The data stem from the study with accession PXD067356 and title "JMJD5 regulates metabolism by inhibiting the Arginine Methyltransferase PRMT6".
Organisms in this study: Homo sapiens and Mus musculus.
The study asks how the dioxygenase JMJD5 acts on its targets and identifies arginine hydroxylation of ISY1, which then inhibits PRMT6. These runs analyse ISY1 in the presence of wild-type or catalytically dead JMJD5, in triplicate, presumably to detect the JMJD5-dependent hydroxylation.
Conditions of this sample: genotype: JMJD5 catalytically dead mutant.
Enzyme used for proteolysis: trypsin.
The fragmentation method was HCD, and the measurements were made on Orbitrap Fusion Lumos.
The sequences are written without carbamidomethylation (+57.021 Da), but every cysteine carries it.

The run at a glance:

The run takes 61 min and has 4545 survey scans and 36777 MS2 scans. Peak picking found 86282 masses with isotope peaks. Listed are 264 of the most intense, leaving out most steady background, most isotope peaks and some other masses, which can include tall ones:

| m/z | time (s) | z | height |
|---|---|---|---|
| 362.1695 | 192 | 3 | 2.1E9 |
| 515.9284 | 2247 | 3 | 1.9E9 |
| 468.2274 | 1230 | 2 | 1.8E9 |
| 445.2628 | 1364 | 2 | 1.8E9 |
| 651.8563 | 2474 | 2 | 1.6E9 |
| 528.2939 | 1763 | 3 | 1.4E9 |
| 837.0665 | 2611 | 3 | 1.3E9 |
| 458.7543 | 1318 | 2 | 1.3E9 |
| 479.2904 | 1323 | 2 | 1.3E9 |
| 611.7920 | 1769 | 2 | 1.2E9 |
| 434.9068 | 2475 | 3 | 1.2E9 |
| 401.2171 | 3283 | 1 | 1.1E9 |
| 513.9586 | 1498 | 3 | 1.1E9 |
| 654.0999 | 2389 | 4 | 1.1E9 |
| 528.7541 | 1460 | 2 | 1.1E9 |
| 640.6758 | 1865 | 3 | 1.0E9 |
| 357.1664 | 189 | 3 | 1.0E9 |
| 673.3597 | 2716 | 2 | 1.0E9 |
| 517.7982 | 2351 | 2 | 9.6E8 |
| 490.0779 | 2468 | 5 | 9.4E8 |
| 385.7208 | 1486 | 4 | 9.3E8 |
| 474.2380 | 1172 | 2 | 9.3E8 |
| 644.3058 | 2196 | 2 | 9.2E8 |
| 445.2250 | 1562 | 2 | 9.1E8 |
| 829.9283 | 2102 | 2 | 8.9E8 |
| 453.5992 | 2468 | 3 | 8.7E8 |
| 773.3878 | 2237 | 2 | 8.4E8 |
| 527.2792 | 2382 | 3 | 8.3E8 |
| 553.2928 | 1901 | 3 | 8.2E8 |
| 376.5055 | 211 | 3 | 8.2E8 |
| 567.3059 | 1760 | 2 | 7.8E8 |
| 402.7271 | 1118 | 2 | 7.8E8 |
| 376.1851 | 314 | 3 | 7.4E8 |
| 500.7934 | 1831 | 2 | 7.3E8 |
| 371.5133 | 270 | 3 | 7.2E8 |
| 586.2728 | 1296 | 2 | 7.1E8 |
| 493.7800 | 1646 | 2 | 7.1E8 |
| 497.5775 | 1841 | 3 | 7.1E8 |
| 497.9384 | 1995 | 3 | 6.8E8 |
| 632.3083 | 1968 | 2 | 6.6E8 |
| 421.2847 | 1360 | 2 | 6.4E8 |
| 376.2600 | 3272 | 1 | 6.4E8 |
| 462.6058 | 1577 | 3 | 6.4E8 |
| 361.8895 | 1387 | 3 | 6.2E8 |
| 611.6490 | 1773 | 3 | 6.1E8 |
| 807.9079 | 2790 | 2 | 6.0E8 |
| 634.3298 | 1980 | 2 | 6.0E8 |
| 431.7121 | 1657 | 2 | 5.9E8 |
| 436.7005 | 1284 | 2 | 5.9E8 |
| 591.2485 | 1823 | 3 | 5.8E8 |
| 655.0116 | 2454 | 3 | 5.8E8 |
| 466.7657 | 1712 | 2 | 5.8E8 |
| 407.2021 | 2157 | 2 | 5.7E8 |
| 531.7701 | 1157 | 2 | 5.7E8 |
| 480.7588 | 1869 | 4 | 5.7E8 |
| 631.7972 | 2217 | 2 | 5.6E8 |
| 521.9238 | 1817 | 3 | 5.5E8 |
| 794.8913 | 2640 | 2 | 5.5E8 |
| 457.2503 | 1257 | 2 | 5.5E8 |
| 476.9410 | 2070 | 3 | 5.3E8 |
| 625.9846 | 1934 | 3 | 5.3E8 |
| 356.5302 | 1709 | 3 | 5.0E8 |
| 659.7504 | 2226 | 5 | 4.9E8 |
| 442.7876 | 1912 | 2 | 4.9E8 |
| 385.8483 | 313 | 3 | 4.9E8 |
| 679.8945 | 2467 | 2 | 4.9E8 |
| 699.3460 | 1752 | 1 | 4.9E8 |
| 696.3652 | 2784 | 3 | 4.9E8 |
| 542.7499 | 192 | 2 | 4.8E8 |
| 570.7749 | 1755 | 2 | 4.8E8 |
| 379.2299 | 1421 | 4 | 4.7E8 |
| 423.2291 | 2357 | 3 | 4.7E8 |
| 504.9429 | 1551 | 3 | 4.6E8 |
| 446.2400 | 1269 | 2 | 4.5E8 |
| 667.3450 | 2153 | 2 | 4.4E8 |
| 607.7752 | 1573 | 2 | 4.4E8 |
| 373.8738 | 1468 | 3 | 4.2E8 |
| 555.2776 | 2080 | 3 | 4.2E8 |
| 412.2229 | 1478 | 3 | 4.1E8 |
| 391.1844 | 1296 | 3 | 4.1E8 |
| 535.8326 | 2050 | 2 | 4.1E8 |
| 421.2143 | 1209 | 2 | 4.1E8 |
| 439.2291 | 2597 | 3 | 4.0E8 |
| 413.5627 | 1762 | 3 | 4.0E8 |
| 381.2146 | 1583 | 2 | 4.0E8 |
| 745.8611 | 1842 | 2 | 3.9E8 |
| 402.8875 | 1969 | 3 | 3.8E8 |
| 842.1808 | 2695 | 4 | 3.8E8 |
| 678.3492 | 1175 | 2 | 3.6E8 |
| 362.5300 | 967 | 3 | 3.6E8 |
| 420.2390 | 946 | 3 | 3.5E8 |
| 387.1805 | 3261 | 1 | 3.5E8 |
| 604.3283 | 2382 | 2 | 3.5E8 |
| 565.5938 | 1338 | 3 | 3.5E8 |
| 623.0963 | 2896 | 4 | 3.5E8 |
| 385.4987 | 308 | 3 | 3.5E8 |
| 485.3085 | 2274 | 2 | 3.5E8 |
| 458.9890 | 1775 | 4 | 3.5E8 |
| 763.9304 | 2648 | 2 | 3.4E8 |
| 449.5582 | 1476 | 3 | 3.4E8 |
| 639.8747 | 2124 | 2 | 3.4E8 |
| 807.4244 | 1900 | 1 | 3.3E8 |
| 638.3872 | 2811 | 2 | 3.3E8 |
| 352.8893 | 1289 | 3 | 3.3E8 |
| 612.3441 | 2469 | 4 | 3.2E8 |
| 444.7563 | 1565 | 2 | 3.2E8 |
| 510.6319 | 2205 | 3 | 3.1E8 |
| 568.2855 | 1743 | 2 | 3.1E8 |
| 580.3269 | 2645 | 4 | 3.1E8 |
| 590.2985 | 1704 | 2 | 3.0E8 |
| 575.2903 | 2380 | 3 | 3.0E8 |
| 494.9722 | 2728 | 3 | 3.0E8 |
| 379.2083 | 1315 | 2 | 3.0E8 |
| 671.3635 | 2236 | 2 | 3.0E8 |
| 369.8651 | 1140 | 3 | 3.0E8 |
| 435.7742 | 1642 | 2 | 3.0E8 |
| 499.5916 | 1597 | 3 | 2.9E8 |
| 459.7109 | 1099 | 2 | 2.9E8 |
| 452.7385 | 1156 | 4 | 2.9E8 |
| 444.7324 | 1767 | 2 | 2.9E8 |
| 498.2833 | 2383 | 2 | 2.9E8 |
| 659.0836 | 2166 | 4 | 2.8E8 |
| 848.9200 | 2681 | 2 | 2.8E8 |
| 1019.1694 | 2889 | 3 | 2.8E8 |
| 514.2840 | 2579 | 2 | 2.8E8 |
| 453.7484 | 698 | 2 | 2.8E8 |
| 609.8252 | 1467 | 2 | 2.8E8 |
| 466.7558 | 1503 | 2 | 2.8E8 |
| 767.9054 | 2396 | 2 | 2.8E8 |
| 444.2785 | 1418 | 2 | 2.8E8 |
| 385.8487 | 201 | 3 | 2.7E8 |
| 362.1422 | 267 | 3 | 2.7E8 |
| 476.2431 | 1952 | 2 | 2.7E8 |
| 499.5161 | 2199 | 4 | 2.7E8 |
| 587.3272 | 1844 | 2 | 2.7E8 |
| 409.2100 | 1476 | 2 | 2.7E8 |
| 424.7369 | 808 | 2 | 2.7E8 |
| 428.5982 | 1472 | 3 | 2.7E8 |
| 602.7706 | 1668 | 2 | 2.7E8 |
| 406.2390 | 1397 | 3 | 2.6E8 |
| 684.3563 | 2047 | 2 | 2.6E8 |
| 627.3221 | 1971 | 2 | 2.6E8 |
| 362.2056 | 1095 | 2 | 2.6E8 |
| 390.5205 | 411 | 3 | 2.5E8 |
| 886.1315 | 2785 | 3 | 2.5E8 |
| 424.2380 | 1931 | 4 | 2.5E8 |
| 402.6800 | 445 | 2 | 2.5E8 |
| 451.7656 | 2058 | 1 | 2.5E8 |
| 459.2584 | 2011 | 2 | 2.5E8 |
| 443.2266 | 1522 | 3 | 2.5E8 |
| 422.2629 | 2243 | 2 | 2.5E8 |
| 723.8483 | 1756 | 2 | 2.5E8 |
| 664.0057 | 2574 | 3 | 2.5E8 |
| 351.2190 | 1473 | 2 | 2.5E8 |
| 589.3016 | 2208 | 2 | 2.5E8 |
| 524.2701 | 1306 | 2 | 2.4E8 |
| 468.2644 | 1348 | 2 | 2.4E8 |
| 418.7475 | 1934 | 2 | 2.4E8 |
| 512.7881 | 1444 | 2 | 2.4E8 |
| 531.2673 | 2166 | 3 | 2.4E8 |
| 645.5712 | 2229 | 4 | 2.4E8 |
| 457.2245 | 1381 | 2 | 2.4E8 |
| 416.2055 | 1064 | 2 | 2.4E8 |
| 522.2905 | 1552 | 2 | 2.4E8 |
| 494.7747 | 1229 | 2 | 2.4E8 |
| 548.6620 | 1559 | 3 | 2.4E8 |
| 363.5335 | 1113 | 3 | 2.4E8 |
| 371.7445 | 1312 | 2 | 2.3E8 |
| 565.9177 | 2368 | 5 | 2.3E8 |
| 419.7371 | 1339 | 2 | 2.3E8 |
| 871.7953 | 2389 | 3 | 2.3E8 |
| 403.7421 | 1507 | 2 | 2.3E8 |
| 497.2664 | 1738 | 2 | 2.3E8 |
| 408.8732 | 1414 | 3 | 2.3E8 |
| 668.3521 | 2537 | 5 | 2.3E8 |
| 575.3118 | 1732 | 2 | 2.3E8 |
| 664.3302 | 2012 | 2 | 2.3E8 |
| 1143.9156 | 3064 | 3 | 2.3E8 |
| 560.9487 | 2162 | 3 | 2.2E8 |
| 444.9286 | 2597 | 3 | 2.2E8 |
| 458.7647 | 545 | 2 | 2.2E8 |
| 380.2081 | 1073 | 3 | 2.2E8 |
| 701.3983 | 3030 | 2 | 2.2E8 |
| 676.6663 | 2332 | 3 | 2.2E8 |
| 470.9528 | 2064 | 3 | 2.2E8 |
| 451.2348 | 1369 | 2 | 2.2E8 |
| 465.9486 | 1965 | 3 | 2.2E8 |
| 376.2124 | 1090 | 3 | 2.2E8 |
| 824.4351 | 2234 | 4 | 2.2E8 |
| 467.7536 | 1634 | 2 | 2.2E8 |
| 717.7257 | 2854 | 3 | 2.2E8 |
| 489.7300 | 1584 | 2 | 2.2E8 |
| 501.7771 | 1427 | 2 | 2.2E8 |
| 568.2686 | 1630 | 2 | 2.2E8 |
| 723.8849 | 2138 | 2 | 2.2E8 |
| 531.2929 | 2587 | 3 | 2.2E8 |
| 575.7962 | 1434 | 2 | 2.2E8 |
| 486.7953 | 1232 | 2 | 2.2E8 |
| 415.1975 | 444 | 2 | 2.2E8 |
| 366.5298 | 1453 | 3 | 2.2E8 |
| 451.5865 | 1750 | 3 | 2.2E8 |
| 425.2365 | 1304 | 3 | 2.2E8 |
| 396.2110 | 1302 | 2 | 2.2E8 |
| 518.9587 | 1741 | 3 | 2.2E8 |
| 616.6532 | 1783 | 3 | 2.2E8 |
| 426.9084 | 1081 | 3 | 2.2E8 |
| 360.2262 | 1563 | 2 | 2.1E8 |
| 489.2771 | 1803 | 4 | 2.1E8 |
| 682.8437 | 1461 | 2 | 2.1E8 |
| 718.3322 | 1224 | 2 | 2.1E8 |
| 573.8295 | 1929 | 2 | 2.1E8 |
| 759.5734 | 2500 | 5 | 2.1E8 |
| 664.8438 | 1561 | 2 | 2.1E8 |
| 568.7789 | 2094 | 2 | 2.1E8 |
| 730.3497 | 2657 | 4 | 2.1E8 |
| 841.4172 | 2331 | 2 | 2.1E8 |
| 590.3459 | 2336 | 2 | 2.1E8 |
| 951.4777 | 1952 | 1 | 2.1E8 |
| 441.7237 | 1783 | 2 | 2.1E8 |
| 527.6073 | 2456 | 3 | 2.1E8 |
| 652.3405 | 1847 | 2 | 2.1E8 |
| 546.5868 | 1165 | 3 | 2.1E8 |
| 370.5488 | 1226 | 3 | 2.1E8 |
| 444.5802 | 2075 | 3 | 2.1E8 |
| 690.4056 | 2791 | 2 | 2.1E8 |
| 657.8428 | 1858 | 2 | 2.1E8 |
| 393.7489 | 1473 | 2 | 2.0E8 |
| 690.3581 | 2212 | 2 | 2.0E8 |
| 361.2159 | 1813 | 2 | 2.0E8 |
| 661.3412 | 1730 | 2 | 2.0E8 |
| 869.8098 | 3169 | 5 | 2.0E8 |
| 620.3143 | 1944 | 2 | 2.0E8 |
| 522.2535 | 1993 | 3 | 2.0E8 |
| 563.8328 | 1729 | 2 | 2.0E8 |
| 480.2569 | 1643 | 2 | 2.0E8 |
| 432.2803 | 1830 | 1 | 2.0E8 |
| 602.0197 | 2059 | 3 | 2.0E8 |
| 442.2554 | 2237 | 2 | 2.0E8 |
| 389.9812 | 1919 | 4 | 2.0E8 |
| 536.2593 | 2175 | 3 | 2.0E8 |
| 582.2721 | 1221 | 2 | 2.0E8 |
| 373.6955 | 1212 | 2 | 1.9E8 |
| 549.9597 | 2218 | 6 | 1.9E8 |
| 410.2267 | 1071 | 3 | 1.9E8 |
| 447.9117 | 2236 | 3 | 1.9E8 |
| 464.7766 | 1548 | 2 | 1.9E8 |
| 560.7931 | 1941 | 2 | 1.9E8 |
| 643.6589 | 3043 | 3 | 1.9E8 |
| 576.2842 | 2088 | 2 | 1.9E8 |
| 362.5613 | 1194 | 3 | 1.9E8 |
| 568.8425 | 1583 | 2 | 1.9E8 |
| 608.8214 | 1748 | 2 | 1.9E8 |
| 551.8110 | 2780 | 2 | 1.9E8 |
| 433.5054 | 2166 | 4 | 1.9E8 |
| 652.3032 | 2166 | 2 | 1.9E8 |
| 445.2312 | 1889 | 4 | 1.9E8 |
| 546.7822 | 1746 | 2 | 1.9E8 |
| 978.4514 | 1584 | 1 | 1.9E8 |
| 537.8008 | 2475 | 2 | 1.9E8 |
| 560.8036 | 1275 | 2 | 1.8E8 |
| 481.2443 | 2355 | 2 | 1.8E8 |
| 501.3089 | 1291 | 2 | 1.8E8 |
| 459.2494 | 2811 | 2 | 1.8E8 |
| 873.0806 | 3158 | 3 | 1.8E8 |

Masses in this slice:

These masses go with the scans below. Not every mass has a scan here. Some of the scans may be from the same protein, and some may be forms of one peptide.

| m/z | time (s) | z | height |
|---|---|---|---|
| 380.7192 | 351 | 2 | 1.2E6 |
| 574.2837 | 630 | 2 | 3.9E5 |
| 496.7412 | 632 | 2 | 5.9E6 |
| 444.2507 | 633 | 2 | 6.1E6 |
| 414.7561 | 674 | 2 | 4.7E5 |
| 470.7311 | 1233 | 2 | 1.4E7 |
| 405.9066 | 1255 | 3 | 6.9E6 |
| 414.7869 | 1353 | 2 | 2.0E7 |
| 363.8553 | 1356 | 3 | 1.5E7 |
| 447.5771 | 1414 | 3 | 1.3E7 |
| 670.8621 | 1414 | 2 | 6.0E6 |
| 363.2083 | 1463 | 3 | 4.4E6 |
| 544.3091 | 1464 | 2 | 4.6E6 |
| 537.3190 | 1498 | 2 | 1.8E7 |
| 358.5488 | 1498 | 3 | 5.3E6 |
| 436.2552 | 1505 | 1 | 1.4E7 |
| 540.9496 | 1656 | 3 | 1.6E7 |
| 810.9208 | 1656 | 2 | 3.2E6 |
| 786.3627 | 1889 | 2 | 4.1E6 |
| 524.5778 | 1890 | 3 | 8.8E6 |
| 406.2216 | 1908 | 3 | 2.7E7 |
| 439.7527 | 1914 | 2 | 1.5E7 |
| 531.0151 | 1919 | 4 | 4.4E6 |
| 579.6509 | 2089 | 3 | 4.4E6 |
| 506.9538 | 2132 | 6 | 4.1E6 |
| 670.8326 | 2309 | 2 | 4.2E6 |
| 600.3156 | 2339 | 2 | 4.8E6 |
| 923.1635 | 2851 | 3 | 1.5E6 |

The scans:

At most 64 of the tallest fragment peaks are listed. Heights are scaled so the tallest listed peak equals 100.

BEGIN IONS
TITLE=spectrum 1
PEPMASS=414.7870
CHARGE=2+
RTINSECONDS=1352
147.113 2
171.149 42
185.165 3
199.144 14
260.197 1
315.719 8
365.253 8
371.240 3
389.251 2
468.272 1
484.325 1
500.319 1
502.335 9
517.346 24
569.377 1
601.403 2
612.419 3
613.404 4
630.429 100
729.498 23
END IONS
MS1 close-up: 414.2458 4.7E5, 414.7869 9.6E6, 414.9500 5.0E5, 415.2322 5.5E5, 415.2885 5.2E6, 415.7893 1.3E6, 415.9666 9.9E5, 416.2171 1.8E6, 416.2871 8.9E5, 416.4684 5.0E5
Best candidate: VVITRLK
Match confidence: 0.99
Assigned peaks: y5 at 630.429, a2 at 171.149, y4 at 517.346, y6 at 729.498, b2 at 199.144, y5^2+ at 315.719, y6^2+ at 365.253, y5-NH3 at 613.404, y5-H2O at 612.419, internal ITR at 371.240, y1 at 147.113, b5 at 569.377, internal ITRL at 484.325, y4-NH3 at 500.319, y2 at 260.197

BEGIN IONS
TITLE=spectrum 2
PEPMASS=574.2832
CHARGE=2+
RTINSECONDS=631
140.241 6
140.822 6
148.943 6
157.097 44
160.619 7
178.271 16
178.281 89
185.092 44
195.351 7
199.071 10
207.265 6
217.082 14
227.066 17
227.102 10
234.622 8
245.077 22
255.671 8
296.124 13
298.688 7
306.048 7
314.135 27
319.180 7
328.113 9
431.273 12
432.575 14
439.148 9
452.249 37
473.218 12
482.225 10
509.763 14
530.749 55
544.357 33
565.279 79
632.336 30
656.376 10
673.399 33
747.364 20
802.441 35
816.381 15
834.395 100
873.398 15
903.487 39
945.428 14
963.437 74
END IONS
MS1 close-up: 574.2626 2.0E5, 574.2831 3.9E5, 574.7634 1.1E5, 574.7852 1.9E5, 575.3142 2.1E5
Best candidate: EDTEELRQK
Match confidence: 0.99
Assigned peaks: precursor-H2O^2+ at 565.279, y7 at 903.487, y7^2+ at 452.249, y6 at 802.441, y5 at 673.399, y4 at 544.357, b2 at 245.077, b2-H2O at 227.066, b7 at 873.398, a2 at 217.082, y8^2+ at 509.763, y3 at 431.273, y5-NH3 at 656.376, b3-H2O at 328.113

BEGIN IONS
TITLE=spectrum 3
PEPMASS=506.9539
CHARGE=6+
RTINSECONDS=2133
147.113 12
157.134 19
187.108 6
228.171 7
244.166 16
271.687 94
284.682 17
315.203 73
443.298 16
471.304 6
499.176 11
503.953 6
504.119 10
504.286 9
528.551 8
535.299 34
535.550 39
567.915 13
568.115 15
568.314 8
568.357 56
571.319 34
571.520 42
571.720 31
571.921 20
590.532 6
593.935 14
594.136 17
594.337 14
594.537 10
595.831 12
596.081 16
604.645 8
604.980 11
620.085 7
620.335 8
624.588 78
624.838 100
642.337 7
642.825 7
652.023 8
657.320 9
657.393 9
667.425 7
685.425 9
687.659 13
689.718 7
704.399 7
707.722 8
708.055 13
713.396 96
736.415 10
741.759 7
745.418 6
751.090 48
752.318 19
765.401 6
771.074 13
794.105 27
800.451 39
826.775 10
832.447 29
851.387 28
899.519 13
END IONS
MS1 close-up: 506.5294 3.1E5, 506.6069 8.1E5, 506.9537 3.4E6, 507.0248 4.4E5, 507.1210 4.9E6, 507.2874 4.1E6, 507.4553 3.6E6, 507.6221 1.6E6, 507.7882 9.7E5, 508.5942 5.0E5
Best candidate: unknown

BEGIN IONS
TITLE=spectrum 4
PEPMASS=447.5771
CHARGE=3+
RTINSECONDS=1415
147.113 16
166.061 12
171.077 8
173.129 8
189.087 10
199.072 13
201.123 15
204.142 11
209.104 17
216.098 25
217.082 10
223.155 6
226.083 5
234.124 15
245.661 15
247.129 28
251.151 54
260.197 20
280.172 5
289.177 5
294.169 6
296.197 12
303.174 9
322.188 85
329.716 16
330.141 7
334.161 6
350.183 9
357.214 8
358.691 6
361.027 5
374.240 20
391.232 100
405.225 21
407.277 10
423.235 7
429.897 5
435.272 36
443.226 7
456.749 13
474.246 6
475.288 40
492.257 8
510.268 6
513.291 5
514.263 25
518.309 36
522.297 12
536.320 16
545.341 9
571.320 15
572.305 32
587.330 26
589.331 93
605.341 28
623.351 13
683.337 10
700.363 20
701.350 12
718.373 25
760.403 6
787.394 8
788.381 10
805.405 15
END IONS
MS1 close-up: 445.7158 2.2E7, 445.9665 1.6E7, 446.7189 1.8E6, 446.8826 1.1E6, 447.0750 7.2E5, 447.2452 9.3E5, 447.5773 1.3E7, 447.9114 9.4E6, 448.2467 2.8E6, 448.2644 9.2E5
Best candidate: IHALTSENTNLK
Match confidence: 0.99
Assigned peaks: y5 at 589.331, b3 at 322.188, b2 at 251.151, y4 at 475.288, b5-H2O at 518.309, b4 at 435.272, y5-NH3 at 572.305, b6-H2O at 605.341, internal NT at 216.098, y6 at 718.373, y6-H2O at 700.363, y2 at 260.197, y3 at 374.240, internal HA at 209.104, y1 at 147.113, b5 at 536.320, y5-H2O at 571.320, y7 at 805.405, internal SE-H2O at 199.072, b6 at 623.351, y6-NH3 at 701.350, y7-NH3 at 788.381, internal SE at 217.082, a4 at 407.277, internal TS at 189.087, b6-H2O^2+ at 303.174, y3-NH3 at 357.214, y7-H2O at 787.394, internal TS-H2O at 171.077, internal NTN at 330.141, internal NTNL at 443.226, internal HALT at 423.235, a2 at 223.155, y9^2+ at 510.268

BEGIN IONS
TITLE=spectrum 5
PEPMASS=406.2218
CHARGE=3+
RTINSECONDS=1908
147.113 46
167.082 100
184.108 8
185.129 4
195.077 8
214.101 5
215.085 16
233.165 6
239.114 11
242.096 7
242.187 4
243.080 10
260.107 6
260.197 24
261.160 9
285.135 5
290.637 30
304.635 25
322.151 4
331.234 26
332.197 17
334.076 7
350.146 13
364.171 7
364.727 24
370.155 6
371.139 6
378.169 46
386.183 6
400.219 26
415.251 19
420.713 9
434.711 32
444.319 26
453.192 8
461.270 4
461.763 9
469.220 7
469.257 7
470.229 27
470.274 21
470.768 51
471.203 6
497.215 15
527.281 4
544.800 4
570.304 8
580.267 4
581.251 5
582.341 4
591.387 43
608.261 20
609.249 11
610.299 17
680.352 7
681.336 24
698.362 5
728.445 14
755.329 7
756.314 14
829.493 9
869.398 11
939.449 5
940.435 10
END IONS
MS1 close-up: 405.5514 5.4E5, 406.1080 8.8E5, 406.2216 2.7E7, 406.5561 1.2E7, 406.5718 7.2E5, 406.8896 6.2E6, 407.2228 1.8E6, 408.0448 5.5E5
Best candidate: QMQTHFLALK
Match confidence: 0.99
Assigned peaks: y8-NH3^2+ at 470.768, y1 at 147.113, b6-H2O^2+ at 378.169, y5 at 591.387, b7-H2O^2+ at 434.711, b8-H2O^2+ at 470.229, precursor-H2O^3+ at 400.219, y4 at 444.319, y3 at 331.234, b5-H2O^2+ at 304.635, y2 at 260.197, y6^2+ at 364.727, y8-H2O^2+ at 470.274, b5-H2O at 608.261, y7^2+ at 415.251, internal FLA at 332.197, b6-NH3 at 756.314, y6 at 728.445, b5-NH3 at 609.249, internal TH at 239.114, b7-NH3 at 869.398, b2-NH3 at 243.080, b8-NH3 at 940.435, y7 at 829.493, internal FL at 261.160, internal HFLA at 469.257, b2-H2O at 242.096, b6-H2O at 755.329, b3-NH3 at 371.139, b3-H2O at 370.155, internal FL-CO at 233.165, internal THF at 386.183, b2 at 260.107, b4-H2O at 471.203, b8-H2O at 939.449, internal HF at 285.135, y2-H2O at 242.187, y9^2+ at 544.800, internal LA at 185.129

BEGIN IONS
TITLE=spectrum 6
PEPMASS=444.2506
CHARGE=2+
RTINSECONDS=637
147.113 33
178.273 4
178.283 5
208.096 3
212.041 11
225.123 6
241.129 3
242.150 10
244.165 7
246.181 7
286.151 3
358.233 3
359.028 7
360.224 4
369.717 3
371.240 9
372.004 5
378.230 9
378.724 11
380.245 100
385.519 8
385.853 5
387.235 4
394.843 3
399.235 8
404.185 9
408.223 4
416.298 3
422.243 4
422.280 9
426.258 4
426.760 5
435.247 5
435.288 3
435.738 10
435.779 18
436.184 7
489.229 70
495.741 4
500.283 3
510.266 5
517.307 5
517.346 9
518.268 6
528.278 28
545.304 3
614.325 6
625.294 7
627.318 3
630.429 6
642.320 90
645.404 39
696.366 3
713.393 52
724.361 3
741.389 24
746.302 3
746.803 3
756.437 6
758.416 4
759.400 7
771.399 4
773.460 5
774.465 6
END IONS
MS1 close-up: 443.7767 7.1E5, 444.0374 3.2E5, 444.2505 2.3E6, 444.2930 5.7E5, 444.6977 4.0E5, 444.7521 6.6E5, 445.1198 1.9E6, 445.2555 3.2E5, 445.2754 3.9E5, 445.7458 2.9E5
Best candidate: RELENVK
Match confidence: 0.95
Assigned peaks: b5 at 642.320, a6 at 713.393, y1 at 147.113, b4 at 528.278, b6 at 741.389, precursor-NH3^2+ at 435.738, a3 at 371.240, b3 at 399.235, b5-NH3 at 625.294, y2 at 246.181, a5 at 614.325, precursor-H2O^2+ at 435.247, b4-H2O at 510.266, y3 at 360.224, a4 at 500.283, b6-NH3 at 724.361, b2 at 286.151
Likely interfering peptide: LQQTLRK [z=2] - b2 at 242.150, y3 at 416.298, y4 at 517.346, y5 at 645.404, y6 at 773.460

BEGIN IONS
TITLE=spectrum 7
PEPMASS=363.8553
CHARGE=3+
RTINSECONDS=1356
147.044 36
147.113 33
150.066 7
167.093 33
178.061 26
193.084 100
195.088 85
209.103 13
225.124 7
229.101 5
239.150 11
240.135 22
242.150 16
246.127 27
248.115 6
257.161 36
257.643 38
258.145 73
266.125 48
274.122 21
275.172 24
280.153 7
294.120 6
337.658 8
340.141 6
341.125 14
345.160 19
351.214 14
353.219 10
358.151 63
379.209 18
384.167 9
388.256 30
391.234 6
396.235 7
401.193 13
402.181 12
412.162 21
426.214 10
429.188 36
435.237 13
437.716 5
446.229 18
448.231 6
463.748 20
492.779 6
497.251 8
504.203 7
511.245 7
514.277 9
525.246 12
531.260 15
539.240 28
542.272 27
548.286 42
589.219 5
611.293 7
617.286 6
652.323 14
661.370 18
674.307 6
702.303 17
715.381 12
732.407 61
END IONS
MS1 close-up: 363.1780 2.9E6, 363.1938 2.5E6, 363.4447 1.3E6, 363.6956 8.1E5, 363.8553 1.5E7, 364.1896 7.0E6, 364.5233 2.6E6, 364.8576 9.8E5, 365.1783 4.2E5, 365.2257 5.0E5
Best candidate: YGHALCLQK
Match confidence: 0.99
Assigned peaks: y2-NH3 at 258.145, b3 at 358.151, y6 at 732.407, internal GHA at 266.125, y4 at 548.286, b4 at 429.188, y2-H2O at 257.161, y1 at 147.113, y3 at 388.256, b5 at 542.272, y2 at 275.172, y8^2+ at 463.748, internal ALC at 345.160, internal GHAL at 379.209, y5 at 661.370, b6 at 702.303, y4-NH3 at 531.260, y7^2+ at 435.237, a4 at 401.193, y6-NH3 at 715.381, internal CLQ at 402.181, a5 at 514.277, b3-H2O at 340.141, a6 at 674.307

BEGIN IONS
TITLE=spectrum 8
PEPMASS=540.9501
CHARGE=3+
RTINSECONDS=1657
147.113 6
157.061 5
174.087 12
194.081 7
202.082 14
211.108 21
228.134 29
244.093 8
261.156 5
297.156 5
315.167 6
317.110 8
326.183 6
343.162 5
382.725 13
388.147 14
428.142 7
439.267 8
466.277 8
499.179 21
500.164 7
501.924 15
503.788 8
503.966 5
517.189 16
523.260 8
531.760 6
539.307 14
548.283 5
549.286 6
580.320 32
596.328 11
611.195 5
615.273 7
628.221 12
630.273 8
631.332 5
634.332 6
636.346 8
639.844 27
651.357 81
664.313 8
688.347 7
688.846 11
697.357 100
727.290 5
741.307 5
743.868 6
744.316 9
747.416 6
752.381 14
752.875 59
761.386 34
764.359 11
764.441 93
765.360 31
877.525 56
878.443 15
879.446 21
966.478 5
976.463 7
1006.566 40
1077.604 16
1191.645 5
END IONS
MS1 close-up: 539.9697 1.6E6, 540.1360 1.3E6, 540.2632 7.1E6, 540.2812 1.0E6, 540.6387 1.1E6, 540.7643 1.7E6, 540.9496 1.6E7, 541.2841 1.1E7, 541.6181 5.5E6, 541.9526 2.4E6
Best candidate: VQDSNAEILANYRK
Match confidence: 0.99
Assigned peaks: y12^2+ at 697.357, y6 at 764.441, y5 at 651.357, y13-NH3^2+ at 752.875, y7 at 877.525, y8 at 1006.566, y13^2+ at 761.386, y4 at 580.320, b2 at 228.134, y11^2+ at 639.844, b2-NH3 at 211.108, y9 at 1077.604, internal DSNA at 388.147, y13-H2O^2+ at 752.381, internal SN at 202.082, y9^2+ at 539.307, y6^2+ at 382.725, internal SN-CO at 174.087, y10^2+ at 596.328, y12-NH3^2+ at 688.846, b7 at 744.316, internal DSN at 317.110, y8^2+ at 503.788, y7^2+ at 439.267, internal QD at 244.093, y3 at 466.277, b6 at 615.273, y12-H2O^2+ at 688.347, y6-NH3 at 747.416, y5^2+ at 326.183, y1 at 147.113, y5-NH3 at 634.332, a3 at 315.167, b3 at 343.162, b7-NH3 at 727.290, y10 at 1191.645, y11-NH3^2+ at 631.332

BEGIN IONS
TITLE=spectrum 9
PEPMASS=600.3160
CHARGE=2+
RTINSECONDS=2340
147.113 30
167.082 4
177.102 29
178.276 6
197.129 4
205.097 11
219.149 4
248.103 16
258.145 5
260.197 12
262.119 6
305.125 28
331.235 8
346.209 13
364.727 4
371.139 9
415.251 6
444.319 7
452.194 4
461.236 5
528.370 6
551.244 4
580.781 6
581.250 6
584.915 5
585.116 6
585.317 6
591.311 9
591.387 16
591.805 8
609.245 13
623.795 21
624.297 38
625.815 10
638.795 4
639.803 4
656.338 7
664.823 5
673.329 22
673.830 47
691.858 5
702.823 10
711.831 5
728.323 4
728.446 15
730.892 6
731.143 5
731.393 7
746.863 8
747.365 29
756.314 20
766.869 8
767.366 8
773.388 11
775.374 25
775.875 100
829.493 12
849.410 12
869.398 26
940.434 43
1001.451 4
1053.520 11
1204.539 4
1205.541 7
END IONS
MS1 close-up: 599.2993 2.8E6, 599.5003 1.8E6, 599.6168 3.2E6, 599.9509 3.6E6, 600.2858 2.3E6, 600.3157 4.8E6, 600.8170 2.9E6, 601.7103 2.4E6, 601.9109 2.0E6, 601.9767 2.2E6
Against scan 5, this peptide measures about 17.03 Da lighter. The peaks in common include that scan's y2, y3, y4, y5, y6, y6^2+, y7 and y7^2+.
Best candidate: (-17.03)-QMQTHFLALK
Match confidence: 0.99
Assigned peaks: b8 at 940.434, y1 at 147.113, b5^2+ at 305.125, b7 at 869.398, b6 at 756.314, y5 at 591.387, y6 at 728.446, b5 at 609.245, y2 at 260.197, y7 at 829.493, b9 at 1053.520, b3 at 371.139, precursor-H2O^2+ at 591.311, y3 at 331.235, precursor-NH3^2+ at 591.805, y4 at 444.319, y7^2+ at 415.251, a5 at 581.250, y6^2+ at 364.727, a6 at 728.323

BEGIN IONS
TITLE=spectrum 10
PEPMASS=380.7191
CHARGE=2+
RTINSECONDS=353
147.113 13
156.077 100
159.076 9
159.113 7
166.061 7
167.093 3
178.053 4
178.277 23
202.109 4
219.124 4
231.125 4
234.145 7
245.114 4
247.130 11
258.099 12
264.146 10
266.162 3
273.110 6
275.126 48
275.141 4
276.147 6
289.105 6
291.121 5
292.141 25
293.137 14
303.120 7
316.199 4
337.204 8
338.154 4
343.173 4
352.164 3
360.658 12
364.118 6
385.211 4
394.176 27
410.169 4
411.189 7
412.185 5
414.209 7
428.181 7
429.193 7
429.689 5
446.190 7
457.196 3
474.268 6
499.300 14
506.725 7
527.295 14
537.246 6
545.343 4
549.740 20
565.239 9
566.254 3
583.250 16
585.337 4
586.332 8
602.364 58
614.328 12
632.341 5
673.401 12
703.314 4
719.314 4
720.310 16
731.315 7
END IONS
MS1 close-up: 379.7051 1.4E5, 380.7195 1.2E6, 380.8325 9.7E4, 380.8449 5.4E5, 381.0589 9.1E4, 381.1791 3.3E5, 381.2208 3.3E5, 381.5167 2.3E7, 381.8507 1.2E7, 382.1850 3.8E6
Best candidate: SAGERLK
Match confidence: 0.80
Next best: other, 0.20
Assigned peaks: y5 at 602.364, y1 at 147.113, y6 at 673.401, b6 at 614.328, b2 at 159.076, y6^2+ at 337.204, a6 at 586.332, y5-NH3 at 585.337, y4 at 545.343

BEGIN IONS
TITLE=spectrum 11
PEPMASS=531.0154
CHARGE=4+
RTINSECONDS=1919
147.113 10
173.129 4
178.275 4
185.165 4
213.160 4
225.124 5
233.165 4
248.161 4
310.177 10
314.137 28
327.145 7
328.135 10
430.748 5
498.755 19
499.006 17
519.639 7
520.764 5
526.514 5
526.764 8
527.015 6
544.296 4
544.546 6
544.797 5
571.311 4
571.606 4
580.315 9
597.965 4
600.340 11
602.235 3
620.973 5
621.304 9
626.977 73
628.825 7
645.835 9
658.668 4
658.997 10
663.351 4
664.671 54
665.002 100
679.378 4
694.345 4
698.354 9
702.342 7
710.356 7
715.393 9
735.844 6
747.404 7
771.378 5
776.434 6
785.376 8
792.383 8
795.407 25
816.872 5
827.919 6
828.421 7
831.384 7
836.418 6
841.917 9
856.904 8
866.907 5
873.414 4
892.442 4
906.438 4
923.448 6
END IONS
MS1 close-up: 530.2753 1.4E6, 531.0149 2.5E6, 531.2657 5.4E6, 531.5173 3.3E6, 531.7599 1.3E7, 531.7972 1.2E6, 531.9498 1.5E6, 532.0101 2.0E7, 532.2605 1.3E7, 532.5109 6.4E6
Best candidate: (+42.01)-SLSRSEEMHRLTENVYK
Match confidence: 0.99
Assigned peaks: y16^3+ M+1 at 665.002, y15^3+ at 626.977, y16^3+ at 664.671, y16^4+ at 498.755, y16^4+ M+1 at 499.006, y1 at 147.113, y2 at 310.177, y9^2+ at 580.315, y10^2+ at 645.835, precursor-NH3^4+ at 526.764, b14^2+ at 856.904, b6 at 702.342, b7 at 831.384, y11^2+ at 710.356, precursor-NH3^4+ M+1 at 527.015, precursor-H2O^4+ at 526.514, b2-H2O at 225.124, y9-H2O^2+ at 571.311, y14^3+ at 597.965, b15^2+ at 906.438, b14^3+ at 571.606

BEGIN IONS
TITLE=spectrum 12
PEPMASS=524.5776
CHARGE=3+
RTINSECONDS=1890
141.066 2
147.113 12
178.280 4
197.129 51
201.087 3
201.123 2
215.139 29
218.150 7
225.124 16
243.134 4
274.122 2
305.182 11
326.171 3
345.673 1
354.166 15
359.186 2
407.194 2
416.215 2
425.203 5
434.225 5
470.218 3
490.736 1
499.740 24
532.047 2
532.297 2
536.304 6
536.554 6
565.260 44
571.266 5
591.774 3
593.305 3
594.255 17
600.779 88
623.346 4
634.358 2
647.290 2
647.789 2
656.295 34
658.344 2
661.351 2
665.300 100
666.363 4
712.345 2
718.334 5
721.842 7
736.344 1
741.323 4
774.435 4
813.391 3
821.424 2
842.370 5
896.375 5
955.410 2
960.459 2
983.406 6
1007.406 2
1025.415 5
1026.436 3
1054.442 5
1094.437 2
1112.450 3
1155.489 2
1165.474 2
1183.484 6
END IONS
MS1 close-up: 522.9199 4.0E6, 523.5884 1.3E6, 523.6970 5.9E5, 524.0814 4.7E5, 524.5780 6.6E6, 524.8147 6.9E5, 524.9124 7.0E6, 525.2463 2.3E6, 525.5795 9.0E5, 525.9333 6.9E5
Best candidate: ELEAMRTFCESAK
Match confidence: 0.99
Assigned peaks: y11^2+ at 665.300, y10^2+ at 600.779, y9^2+ at 565.260, y11-H2O^2+ at 656.295, a2 at 215.139, y8^2+ at 499.740, y5 at 594.255, b2-H2O at 225.124, b3-H2O at 354.166, y1 at 147.113, y3 at 305.182, y12^2+ at 721.842, y2 at 218.150, y7 at 842.370, b4-H2O at 425.203, y4 at 434.225, y6 at 741.323, b2 at 243.134, internal EA at 201.087, b7-H2O at 813.391, y10-H2O^2+ at 591.774, b6-H2O at 712.345, internal AMR at 359.186, y4-H2O at 416.215, b8-H2O at 960.459, y2-NH3 at 201.123, y8-H2O^2+ at 490.736

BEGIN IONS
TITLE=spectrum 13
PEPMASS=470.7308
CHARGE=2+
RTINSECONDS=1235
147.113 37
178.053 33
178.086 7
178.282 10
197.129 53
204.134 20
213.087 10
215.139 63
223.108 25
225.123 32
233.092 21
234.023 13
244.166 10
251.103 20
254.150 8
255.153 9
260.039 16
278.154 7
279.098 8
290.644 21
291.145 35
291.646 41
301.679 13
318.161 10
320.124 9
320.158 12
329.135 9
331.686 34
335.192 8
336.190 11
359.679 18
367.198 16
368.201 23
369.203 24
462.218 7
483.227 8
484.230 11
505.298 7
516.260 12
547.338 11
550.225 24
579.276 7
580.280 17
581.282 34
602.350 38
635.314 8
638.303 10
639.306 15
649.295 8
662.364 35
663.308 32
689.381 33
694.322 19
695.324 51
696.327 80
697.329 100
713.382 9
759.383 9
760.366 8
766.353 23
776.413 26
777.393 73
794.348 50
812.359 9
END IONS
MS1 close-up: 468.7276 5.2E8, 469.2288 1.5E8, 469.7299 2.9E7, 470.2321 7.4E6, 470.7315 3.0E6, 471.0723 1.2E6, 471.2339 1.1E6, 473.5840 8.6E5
Best candidate: YDDRLMK
Match confidence: 0.99
Assigned peaks: y6 at 777.393, b6 at 794.348, y1 at 147.113, y5 at 662.364, y5^2+ at 331.686, b5 at 663.308, b4 at 550.225, a6 at 766.353, a2 at 251.103, internal DRLM at 516.260, y4 at 547.338, y6-H2O at 759.383, y6-NH3 at 760.366, a5 at 635.314, b2 at 279.098, precursor-NH3^2+ at 462.218, y2 at 278.154

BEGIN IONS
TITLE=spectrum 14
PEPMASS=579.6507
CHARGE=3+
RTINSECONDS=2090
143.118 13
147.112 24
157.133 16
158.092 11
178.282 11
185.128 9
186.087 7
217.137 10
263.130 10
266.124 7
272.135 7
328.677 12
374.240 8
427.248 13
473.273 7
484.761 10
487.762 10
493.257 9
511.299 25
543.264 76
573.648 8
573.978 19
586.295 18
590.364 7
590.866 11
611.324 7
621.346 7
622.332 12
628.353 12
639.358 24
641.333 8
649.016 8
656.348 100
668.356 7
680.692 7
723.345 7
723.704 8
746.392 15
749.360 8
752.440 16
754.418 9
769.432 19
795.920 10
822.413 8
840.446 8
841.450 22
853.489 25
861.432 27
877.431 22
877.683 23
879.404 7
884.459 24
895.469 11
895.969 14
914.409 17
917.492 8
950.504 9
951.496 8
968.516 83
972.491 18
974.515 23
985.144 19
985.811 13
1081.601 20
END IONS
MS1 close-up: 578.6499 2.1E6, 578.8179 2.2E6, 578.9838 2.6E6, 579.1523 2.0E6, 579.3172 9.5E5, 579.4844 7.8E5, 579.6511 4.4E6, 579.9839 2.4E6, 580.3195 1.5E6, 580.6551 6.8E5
Best candidate: (+43.01)-RQSQLIDTLQHQVK
Match confidence: 0.80
Next best: other, 0.20
Assigned peaks: b5 at 656.348, y8 at 968.516, b4 at 543.264, y7 at 853.489, y4 at 511.299, b7 at 884.459, y1 at 147.112, y5 at 639.358, y9 at 1081.601, precursor-NH3^3+ at 573.978, b6 at 769.432, y6 at 752.440, b12^2+ at 746.392, y7^2+ at 427.248, y5-NH3 at 622.332, a5 at 628.353, b5^2+ at 328.677, b4-H2O^2+ at 263.130, b13^2+ at 795.920, y8^2+ at 484.761, b8^2+ at 493.257, y8-H2O at 950.504, precursor-H2O^3+ at 573.648, y8-NH3 at 951.496, y3 at 374.240, internal QH at 266.124, b4^2+ at 272.135

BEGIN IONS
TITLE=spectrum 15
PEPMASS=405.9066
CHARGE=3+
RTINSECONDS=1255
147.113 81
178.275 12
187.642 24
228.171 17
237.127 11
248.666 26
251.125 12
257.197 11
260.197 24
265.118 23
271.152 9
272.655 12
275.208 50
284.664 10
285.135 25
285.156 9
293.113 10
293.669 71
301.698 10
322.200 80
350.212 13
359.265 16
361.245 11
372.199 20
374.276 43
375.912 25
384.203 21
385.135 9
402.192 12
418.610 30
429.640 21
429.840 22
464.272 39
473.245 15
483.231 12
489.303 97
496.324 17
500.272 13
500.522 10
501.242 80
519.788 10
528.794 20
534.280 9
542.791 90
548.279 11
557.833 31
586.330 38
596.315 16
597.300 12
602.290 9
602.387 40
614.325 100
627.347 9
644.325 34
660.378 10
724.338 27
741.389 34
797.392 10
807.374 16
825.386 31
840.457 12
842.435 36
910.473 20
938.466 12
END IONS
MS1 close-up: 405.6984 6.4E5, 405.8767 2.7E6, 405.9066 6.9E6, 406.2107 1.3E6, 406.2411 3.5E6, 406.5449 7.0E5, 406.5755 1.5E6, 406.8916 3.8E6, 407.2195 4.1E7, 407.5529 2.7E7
Best candidate: TNRELLDVKK
Match confidence: 0.99
Assigned peaks: b5 at 614.325, y4 at 489.303, y1 at 147.113, b4 at 501.242, y2 at 275.208, y3 at 374.276, y5 at 602.387, a5 at 586.330, b7 at 842.435, y9^2+ at 557.833, y3^2+ at 187.642, b3 at 372.199, b5-H2O at 596.315, a4 at 473.245, b4-H2O at 483.231, b4^2+ at 251.125, b5-NH3 at 597.300, y2-H2O at 257.197, y5^2+ at 301.698

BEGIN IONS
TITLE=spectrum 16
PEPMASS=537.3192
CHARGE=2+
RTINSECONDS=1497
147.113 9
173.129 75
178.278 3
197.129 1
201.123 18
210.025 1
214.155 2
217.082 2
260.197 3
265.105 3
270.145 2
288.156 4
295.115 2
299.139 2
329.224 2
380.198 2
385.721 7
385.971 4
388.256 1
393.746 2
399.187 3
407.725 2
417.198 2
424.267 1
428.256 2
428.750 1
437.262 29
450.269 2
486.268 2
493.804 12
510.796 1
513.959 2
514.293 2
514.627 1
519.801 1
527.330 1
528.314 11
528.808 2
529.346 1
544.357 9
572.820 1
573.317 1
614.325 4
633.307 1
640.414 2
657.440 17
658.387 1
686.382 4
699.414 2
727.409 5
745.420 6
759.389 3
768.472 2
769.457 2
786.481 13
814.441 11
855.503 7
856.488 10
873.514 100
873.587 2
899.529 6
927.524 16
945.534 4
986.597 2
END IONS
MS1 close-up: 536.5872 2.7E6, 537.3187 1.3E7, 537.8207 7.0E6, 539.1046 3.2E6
Best candidate: SLSEIRQLK
Match confidence: 0.99
Assigned peaks: y7 at 873.514, a2 at 173.129, y7^2+ at 437.262, b2 at 201.123, y5 at 657.440, b8 at 927.524, y6 at 786.481, y8^2+ at 493.804, b7 at 814.441, precursor-H2O^2+ at 528.314, y7-NH3 at 856.488, y1 at 147.113, y4 at 544.357, y7-H2O at 855.503, a8 at 899.529, b6 at 686.382, b3 at 288.156, b4-H2O at 399.187, y2 at 260.197, precursor-NH3^2+ at 528.808, b3-H2O at 270.145, b4 at 417.198, y6-H2O at 768.472, y5-NH3 at 640.414, internal SEIR at 486.268, b7^2+ at 407.725, internal SE at 217.082, y5^2+ at 329.224, y6^2+ at 393.746, y7-H2O^2+ at 428.256, y8 at 986.597, y6-NH3 at 769.457, y3 at 388.256, y4-NH3 at 527.330, y7-NH3^2+ at 428.750, a6 at 658.387

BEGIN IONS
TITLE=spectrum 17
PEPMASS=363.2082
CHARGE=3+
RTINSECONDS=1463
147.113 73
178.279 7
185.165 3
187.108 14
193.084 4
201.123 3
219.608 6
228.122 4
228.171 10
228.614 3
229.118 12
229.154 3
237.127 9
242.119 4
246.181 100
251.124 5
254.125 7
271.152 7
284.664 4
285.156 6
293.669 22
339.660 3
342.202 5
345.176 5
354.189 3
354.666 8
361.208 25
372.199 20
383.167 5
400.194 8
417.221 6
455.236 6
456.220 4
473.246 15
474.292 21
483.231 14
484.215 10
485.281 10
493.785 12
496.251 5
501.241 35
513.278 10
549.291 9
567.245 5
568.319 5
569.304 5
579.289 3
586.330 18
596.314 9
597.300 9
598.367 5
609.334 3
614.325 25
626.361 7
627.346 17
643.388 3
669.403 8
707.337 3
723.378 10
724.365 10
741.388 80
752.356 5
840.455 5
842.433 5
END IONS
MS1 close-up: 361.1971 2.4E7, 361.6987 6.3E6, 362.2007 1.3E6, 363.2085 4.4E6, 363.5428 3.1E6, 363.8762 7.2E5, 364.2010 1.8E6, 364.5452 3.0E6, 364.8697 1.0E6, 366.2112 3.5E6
Compared with scan 15, the neutral mass is about 128.10 Da lighter. The peaks in common include scan 15's b3, b4, b4^2+, b5, b7 and y1. Moved by the same mass, divided by the ion's charge: scan 15's y3 to 246.181 (y2 here), y4 to 361.208 (y3 here), y5 to 474.292 (y4 here), y9^2+ to 493.785 (y8^2+ here).
Best candidate: TNRELLDVK
Match confidence: 0.99
Assigned peaks: y2 at 246.181, y1 at 147.113, b4 at 501.241, y3 at 361.208, b5 at 614.325, y4 at 474.292, b3 at 372.199, a5 at 586.330, a4 at 473.246, b4-H2O at 483.231, y8^2+ at 493.785, internal LD at 229.118, y2-H2O at 228.171, internal NREL at 513.278, b4-NH3 at 484.215, b5-H2O at 596.314, b5-NH3 at 597.300, internal NRE at 400.194, internal NR at 271.152, b7 at 842.433, internal LLD at 342.202, b4^2+ at 251.124, b4-H2O^2+ at 242.119, b3-H2O at 354.189, internal LD-CO at 201.123, y2-NH3 at 229.154

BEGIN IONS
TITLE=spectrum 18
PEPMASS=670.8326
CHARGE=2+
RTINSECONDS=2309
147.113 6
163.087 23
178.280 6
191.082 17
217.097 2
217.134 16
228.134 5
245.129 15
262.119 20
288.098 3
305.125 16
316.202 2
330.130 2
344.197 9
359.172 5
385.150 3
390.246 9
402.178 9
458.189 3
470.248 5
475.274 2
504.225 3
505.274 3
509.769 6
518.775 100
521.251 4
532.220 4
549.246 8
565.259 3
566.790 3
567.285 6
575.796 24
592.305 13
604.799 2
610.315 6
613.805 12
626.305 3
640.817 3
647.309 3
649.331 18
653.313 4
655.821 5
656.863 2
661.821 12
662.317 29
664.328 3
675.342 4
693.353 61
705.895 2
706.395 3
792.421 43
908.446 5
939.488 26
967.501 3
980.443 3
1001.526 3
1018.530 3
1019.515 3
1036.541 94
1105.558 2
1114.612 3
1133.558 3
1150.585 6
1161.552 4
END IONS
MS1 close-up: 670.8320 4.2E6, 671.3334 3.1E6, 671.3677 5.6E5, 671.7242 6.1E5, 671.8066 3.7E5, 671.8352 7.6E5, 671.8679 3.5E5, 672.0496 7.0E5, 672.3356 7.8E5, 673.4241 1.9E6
Best candidate: (+43.01)-FNPFVTSDRSK
Match confidence: 0.70
Next best: other, 0.30
Assigned peaks: y9^2+ at 518.775, y9 at 1036.541, y6 at 693.353, y7 at 792.421, precursor-NH3^2+ at 662.317, y8 at 939.488, y10^2+ at 575.796, a1 at 163.087, b1 at 191.082, b2 at 305.125, internal PF-CO at 217.134, internal PF at 245.129, y5 at 592.305, internal PFV at 344.197, b3 at 402.178, y3 at 390.246, b4 at 549.246, y9-H2O^2+ at 509.769, y10 at 1150.585, y1 at 147.113, y10-NH3^2+ at 567.285, y8^2+ at 470.248, internal NPF at 359.172, a4 at 521.251, b4-NH3 at 532.220, y6-H2O at 675.342, y9-H2O at 1018.530, y10-NH3 at 1133.558, b2-NH3 at 288.098, y9-NH3 at 1019.515, y4 at 505.274, y10-H2O^2+ at 566.790, b3-NH3 at 385.150

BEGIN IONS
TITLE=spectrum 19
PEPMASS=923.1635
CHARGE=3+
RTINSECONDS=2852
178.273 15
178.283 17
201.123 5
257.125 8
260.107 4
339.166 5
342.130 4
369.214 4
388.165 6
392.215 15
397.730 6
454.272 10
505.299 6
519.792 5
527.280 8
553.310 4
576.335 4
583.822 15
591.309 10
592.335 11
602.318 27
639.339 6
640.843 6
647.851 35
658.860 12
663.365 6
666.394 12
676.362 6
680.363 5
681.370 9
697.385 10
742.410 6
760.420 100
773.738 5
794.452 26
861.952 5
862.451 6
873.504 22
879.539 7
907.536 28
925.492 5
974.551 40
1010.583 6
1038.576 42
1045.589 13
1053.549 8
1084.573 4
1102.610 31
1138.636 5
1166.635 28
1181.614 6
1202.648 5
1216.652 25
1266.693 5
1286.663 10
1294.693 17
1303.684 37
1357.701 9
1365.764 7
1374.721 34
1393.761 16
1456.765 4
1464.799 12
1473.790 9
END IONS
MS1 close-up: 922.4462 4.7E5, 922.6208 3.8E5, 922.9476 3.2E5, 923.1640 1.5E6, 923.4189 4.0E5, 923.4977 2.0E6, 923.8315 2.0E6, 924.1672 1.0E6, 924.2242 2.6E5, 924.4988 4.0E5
Best candidate: IPERAVQLMQQVASNGATLPSALSASK
Match confidence: 0.99
Assigned peaks: y8 at 760.420, b9 at 1038.576, y10 at 974.551, y14 at 1303.684, b11^2+ at 647.851, y15 at 1374.721, y12 at 1102.610, b8 at 907.536, b10 at 1166.635, b7 at 794.452, y13 at 1216.652, y9 at 873.504, b11 at 1294.693, b12 at 1393.761, y4 at 392.215, b10^2+ at 583.822, y11 at 1045.589, b6 at 666.394, b13 at 1464.799, b12^2+ at 697.385, b8^2+ at 454.272, y14-NH3 at 1286.663, y15-NH3 at 1357.701, internal PERAVQ at 681.370, y16 at 1473.790, internal PSALSA at 527.280, internal QQ at 257.125, a12 at 1365.764, a8 at 879.539, internal MQQ at 388.165, y5 at 505.299, y8-H2O at 742.410, b11-NH3^2+ at 639.339, b16^2+ M+1 at 862.451, a9 at 1010.583, b7^2+ at 397.730, y7 at 663.365, a11 at 1266.693, b9^2+ at 519.792, b16^2+ at 861.952, a10 at 1138.636, internal LS at 201.123, internal MQ at 260.107, internal LPSA at 369.214, internal PERAV at 553.310, y6 at 576.335, y16-NH3 at 1456.765

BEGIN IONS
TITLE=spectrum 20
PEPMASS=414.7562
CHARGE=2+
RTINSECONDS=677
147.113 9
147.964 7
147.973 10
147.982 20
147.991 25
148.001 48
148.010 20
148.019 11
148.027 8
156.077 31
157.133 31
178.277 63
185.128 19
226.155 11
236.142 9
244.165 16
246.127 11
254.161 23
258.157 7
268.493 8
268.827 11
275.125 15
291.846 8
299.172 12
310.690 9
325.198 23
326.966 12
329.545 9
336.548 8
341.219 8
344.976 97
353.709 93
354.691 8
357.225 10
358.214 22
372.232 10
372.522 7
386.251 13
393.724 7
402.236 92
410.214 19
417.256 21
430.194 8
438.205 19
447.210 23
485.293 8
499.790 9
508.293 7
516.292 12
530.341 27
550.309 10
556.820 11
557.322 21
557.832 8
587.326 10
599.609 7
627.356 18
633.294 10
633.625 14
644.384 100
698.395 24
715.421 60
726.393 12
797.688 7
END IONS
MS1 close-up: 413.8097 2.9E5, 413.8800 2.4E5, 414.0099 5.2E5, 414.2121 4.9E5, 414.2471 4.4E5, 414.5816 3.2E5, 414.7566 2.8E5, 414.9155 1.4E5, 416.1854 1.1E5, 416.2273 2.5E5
Best candidate: LANLNRK
Match confidence: 0.70
Next best: other, 0.30
Assigned peaks: y5 at 644.384, y6 at 715.421, a2 at 157.133, y4 at 530.341, y6-NH3 at 698.395, y6^2+ at 358.214, y3 at 417.256, b2 at 185.128, y5-NH3 at 627.356, b3 at 299.172, y1 at 147.113

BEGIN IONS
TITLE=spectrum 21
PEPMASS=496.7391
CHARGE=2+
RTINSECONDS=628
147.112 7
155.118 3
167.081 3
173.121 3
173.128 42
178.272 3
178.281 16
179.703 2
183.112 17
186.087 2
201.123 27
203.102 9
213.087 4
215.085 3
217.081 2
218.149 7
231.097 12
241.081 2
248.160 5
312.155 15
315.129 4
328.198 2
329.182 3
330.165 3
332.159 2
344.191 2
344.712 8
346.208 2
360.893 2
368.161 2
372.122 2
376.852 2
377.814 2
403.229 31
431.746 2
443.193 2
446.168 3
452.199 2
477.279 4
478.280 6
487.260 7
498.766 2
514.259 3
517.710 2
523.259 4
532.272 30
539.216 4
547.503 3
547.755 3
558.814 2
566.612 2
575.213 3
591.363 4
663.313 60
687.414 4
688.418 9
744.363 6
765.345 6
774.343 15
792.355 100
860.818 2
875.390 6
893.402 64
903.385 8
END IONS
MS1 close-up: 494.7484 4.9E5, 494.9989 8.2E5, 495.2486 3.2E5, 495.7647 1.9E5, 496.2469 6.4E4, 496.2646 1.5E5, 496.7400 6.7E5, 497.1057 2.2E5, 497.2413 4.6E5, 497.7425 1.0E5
Best candidate: VTEMEGQAK
Match confidence: 0.99
Assigned peaks: y7 at 792.355, y8 at 893.402, y6 at 663.313, a2 at 173.128, y4 at 403.229, y5 at 532.272, b2 at 201.123, b2-H2O at 183.112, y7-H2O at 774.343, b3-H2O at 312.155, internal TE at 231.097, internal TE-CO at 203.102, y2 at 218.149, y1 at 147.112, y8-H2O at 875.390, internal EGQ at 315.129, internal TE-H2O at 213.087, y3-NH3 at 329.182, internal MEGQ at 446.168, b3 at 330.165, y5-H2O at 514.259, y3-H2O at 328.198, y6^2+ at 332.159, y3 at 346.208, internal GQ at 186.087, b4-H2O at 443.193

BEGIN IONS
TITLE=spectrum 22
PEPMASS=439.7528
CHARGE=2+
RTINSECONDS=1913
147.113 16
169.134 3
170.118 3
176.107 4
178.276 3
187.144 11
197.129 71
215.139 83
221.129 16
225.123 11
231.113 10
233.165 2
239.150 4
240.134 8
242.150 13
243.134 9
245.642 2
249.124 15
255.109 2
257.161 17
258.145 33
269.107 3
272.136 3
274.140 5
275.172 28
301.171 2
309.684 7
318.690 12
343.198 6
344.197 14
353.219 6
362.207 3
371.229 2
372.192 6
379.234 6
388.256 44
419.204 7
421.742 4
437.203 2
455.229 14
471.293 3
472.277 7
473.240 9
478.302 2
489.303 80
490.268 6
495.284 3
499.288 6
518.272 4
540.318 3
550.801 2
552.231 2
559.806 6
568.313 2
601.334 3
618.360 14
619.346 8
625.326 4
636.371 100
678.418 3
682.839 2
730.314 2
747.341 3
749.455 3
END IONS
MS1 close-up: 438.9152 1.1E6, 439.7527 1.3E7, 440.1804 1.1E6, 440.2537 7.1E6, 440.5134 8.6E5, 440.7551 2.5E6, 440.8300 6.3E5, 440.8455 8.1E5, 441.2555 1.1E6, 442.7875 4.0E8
Best candidate: EIFTLQK
Match confidence: 0.99
Assigned peaks: y5 at 636.371, a2 at 215.139, y4 at 489.303, y3 at 388.256, y2-NH3 at 258.145, y2 at 275.172, y2-H2O at 257.161, y1 at 147.113, internal FT-CO at 221.129, internal FT at 249.124, y5-H2O at 618.360, internal LQ at 242.150, y5^2+ at 318.690, b2-H2O at 225.123, internal FT-H2O at 231.113, b4-H2O at 473.240, b2 at 243.134, y5-NH3 at 619.346, y4-NH3 at 472.277, y5-H2O^2+ at 309.684, b3-H2O at 372.192, internal FTLQ at 490.268, internal TLQ at 343.198, y4-H2O at 471.293, y6 at 749.455, a3 at 362.207, y3-NH3 at 371.229

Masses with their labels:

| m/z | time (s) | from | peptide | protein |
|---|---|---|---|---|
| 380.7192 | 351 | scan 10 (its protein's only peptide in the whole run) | SAGERLK (uncertain) | CHD8, if the peptide is right (rests on one peptide) |
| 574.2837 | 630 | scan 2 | EDTEELRQK | GPATCH8 |
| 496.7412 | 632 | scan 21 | VTEMEGQAK | UACA |
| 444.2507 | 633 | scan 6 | RELENVK | UACA |
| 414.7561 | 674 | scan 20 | LANLNRK (uncertain) | UACA, if the peptide is right |
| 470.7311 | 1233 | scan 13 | YDDRLMK | UACA |
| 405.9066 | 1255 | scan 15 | TNRELLDVKK | UACA |
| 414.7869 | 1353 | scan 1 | VVITRLK | RPL26L1 (or a close relative) |
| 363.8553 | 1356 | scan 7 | YGHALCLQK | UACA |
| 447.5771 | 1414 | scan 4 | IHALTSENTNLK | UACA |
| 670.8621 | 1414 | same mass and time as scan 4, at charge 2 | IHALTSENTNLK | UACA |
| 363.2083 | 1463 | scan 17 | TNRELLDVK | UACA |
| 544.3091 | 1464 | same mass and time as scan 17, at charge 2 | TNRELLDVK | UACA |
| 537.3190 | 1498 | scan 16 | SLSEIRQLK | UACA |
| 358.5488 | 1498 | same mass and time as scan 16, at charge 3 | SLSEIRQLK | UACA |
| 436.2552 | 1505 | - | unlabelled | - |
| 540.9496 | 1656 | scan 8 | VQDSNAEILANYRK | UACA |
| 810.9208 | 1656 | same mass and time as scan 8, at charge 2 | VQDSNAEILANYRK | UACA |
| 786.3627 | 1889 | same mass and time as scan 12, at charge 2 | ELEAMRTFCESAK | UACA |
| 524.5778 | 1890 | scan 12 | ELEAMRTFCESAK | UACA |
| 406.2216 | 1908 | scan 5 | QMQTHFLALK | UACA |
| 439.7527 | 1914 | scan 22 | EIFTLQK | UACA (or a close relative) |
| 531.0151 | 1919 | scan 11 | (+42.01)-SLSRSEEMHRLTENVYK | BAIAP2 |
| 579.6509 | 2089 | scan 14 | (+43.01)-RQSQLIDTLQHQVK (uncertain) | UACA, if the peptide is right |
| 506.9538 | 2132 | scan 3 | unlabelled | - |
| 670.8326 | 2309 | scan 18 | (+43.01)-FNPFVTSDRSK (uncertain) | RPL26L1 (or a close relative), if the peptide is right |
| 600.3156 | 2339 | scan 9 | (-17.03)-QMQTHFLALK | UACA |
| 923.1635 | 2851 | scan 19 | IPERAVQLMQQVASNGATLPSALSASK | BAIAP2 |

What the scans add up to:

- Scans 4, 5, 6, 7, 8, 9, 12, 13, 15, 16, 17, 21 and 22: 12 peptides of Uveal autoantigen with coiled-coil domains and ankyrin repeats (UACA, Q9BZF9). These scans cover residues 34-40, 111-119, 445-457, 515-524, 609-617, 660-675, 841-852, 879-888, 942-955 and 1036-1042 of its 1416 residues. 1 of the peptides could also come from a close relative. Scans 14 and 20 may belong here too.
- Scans 11 and 19: 2 peptides of BAR/IMD domain-containing adapter protein 2 (BAIAP2, Q9UQB8). These scans cover residues 2-18 and 236-262 of its 552 residues.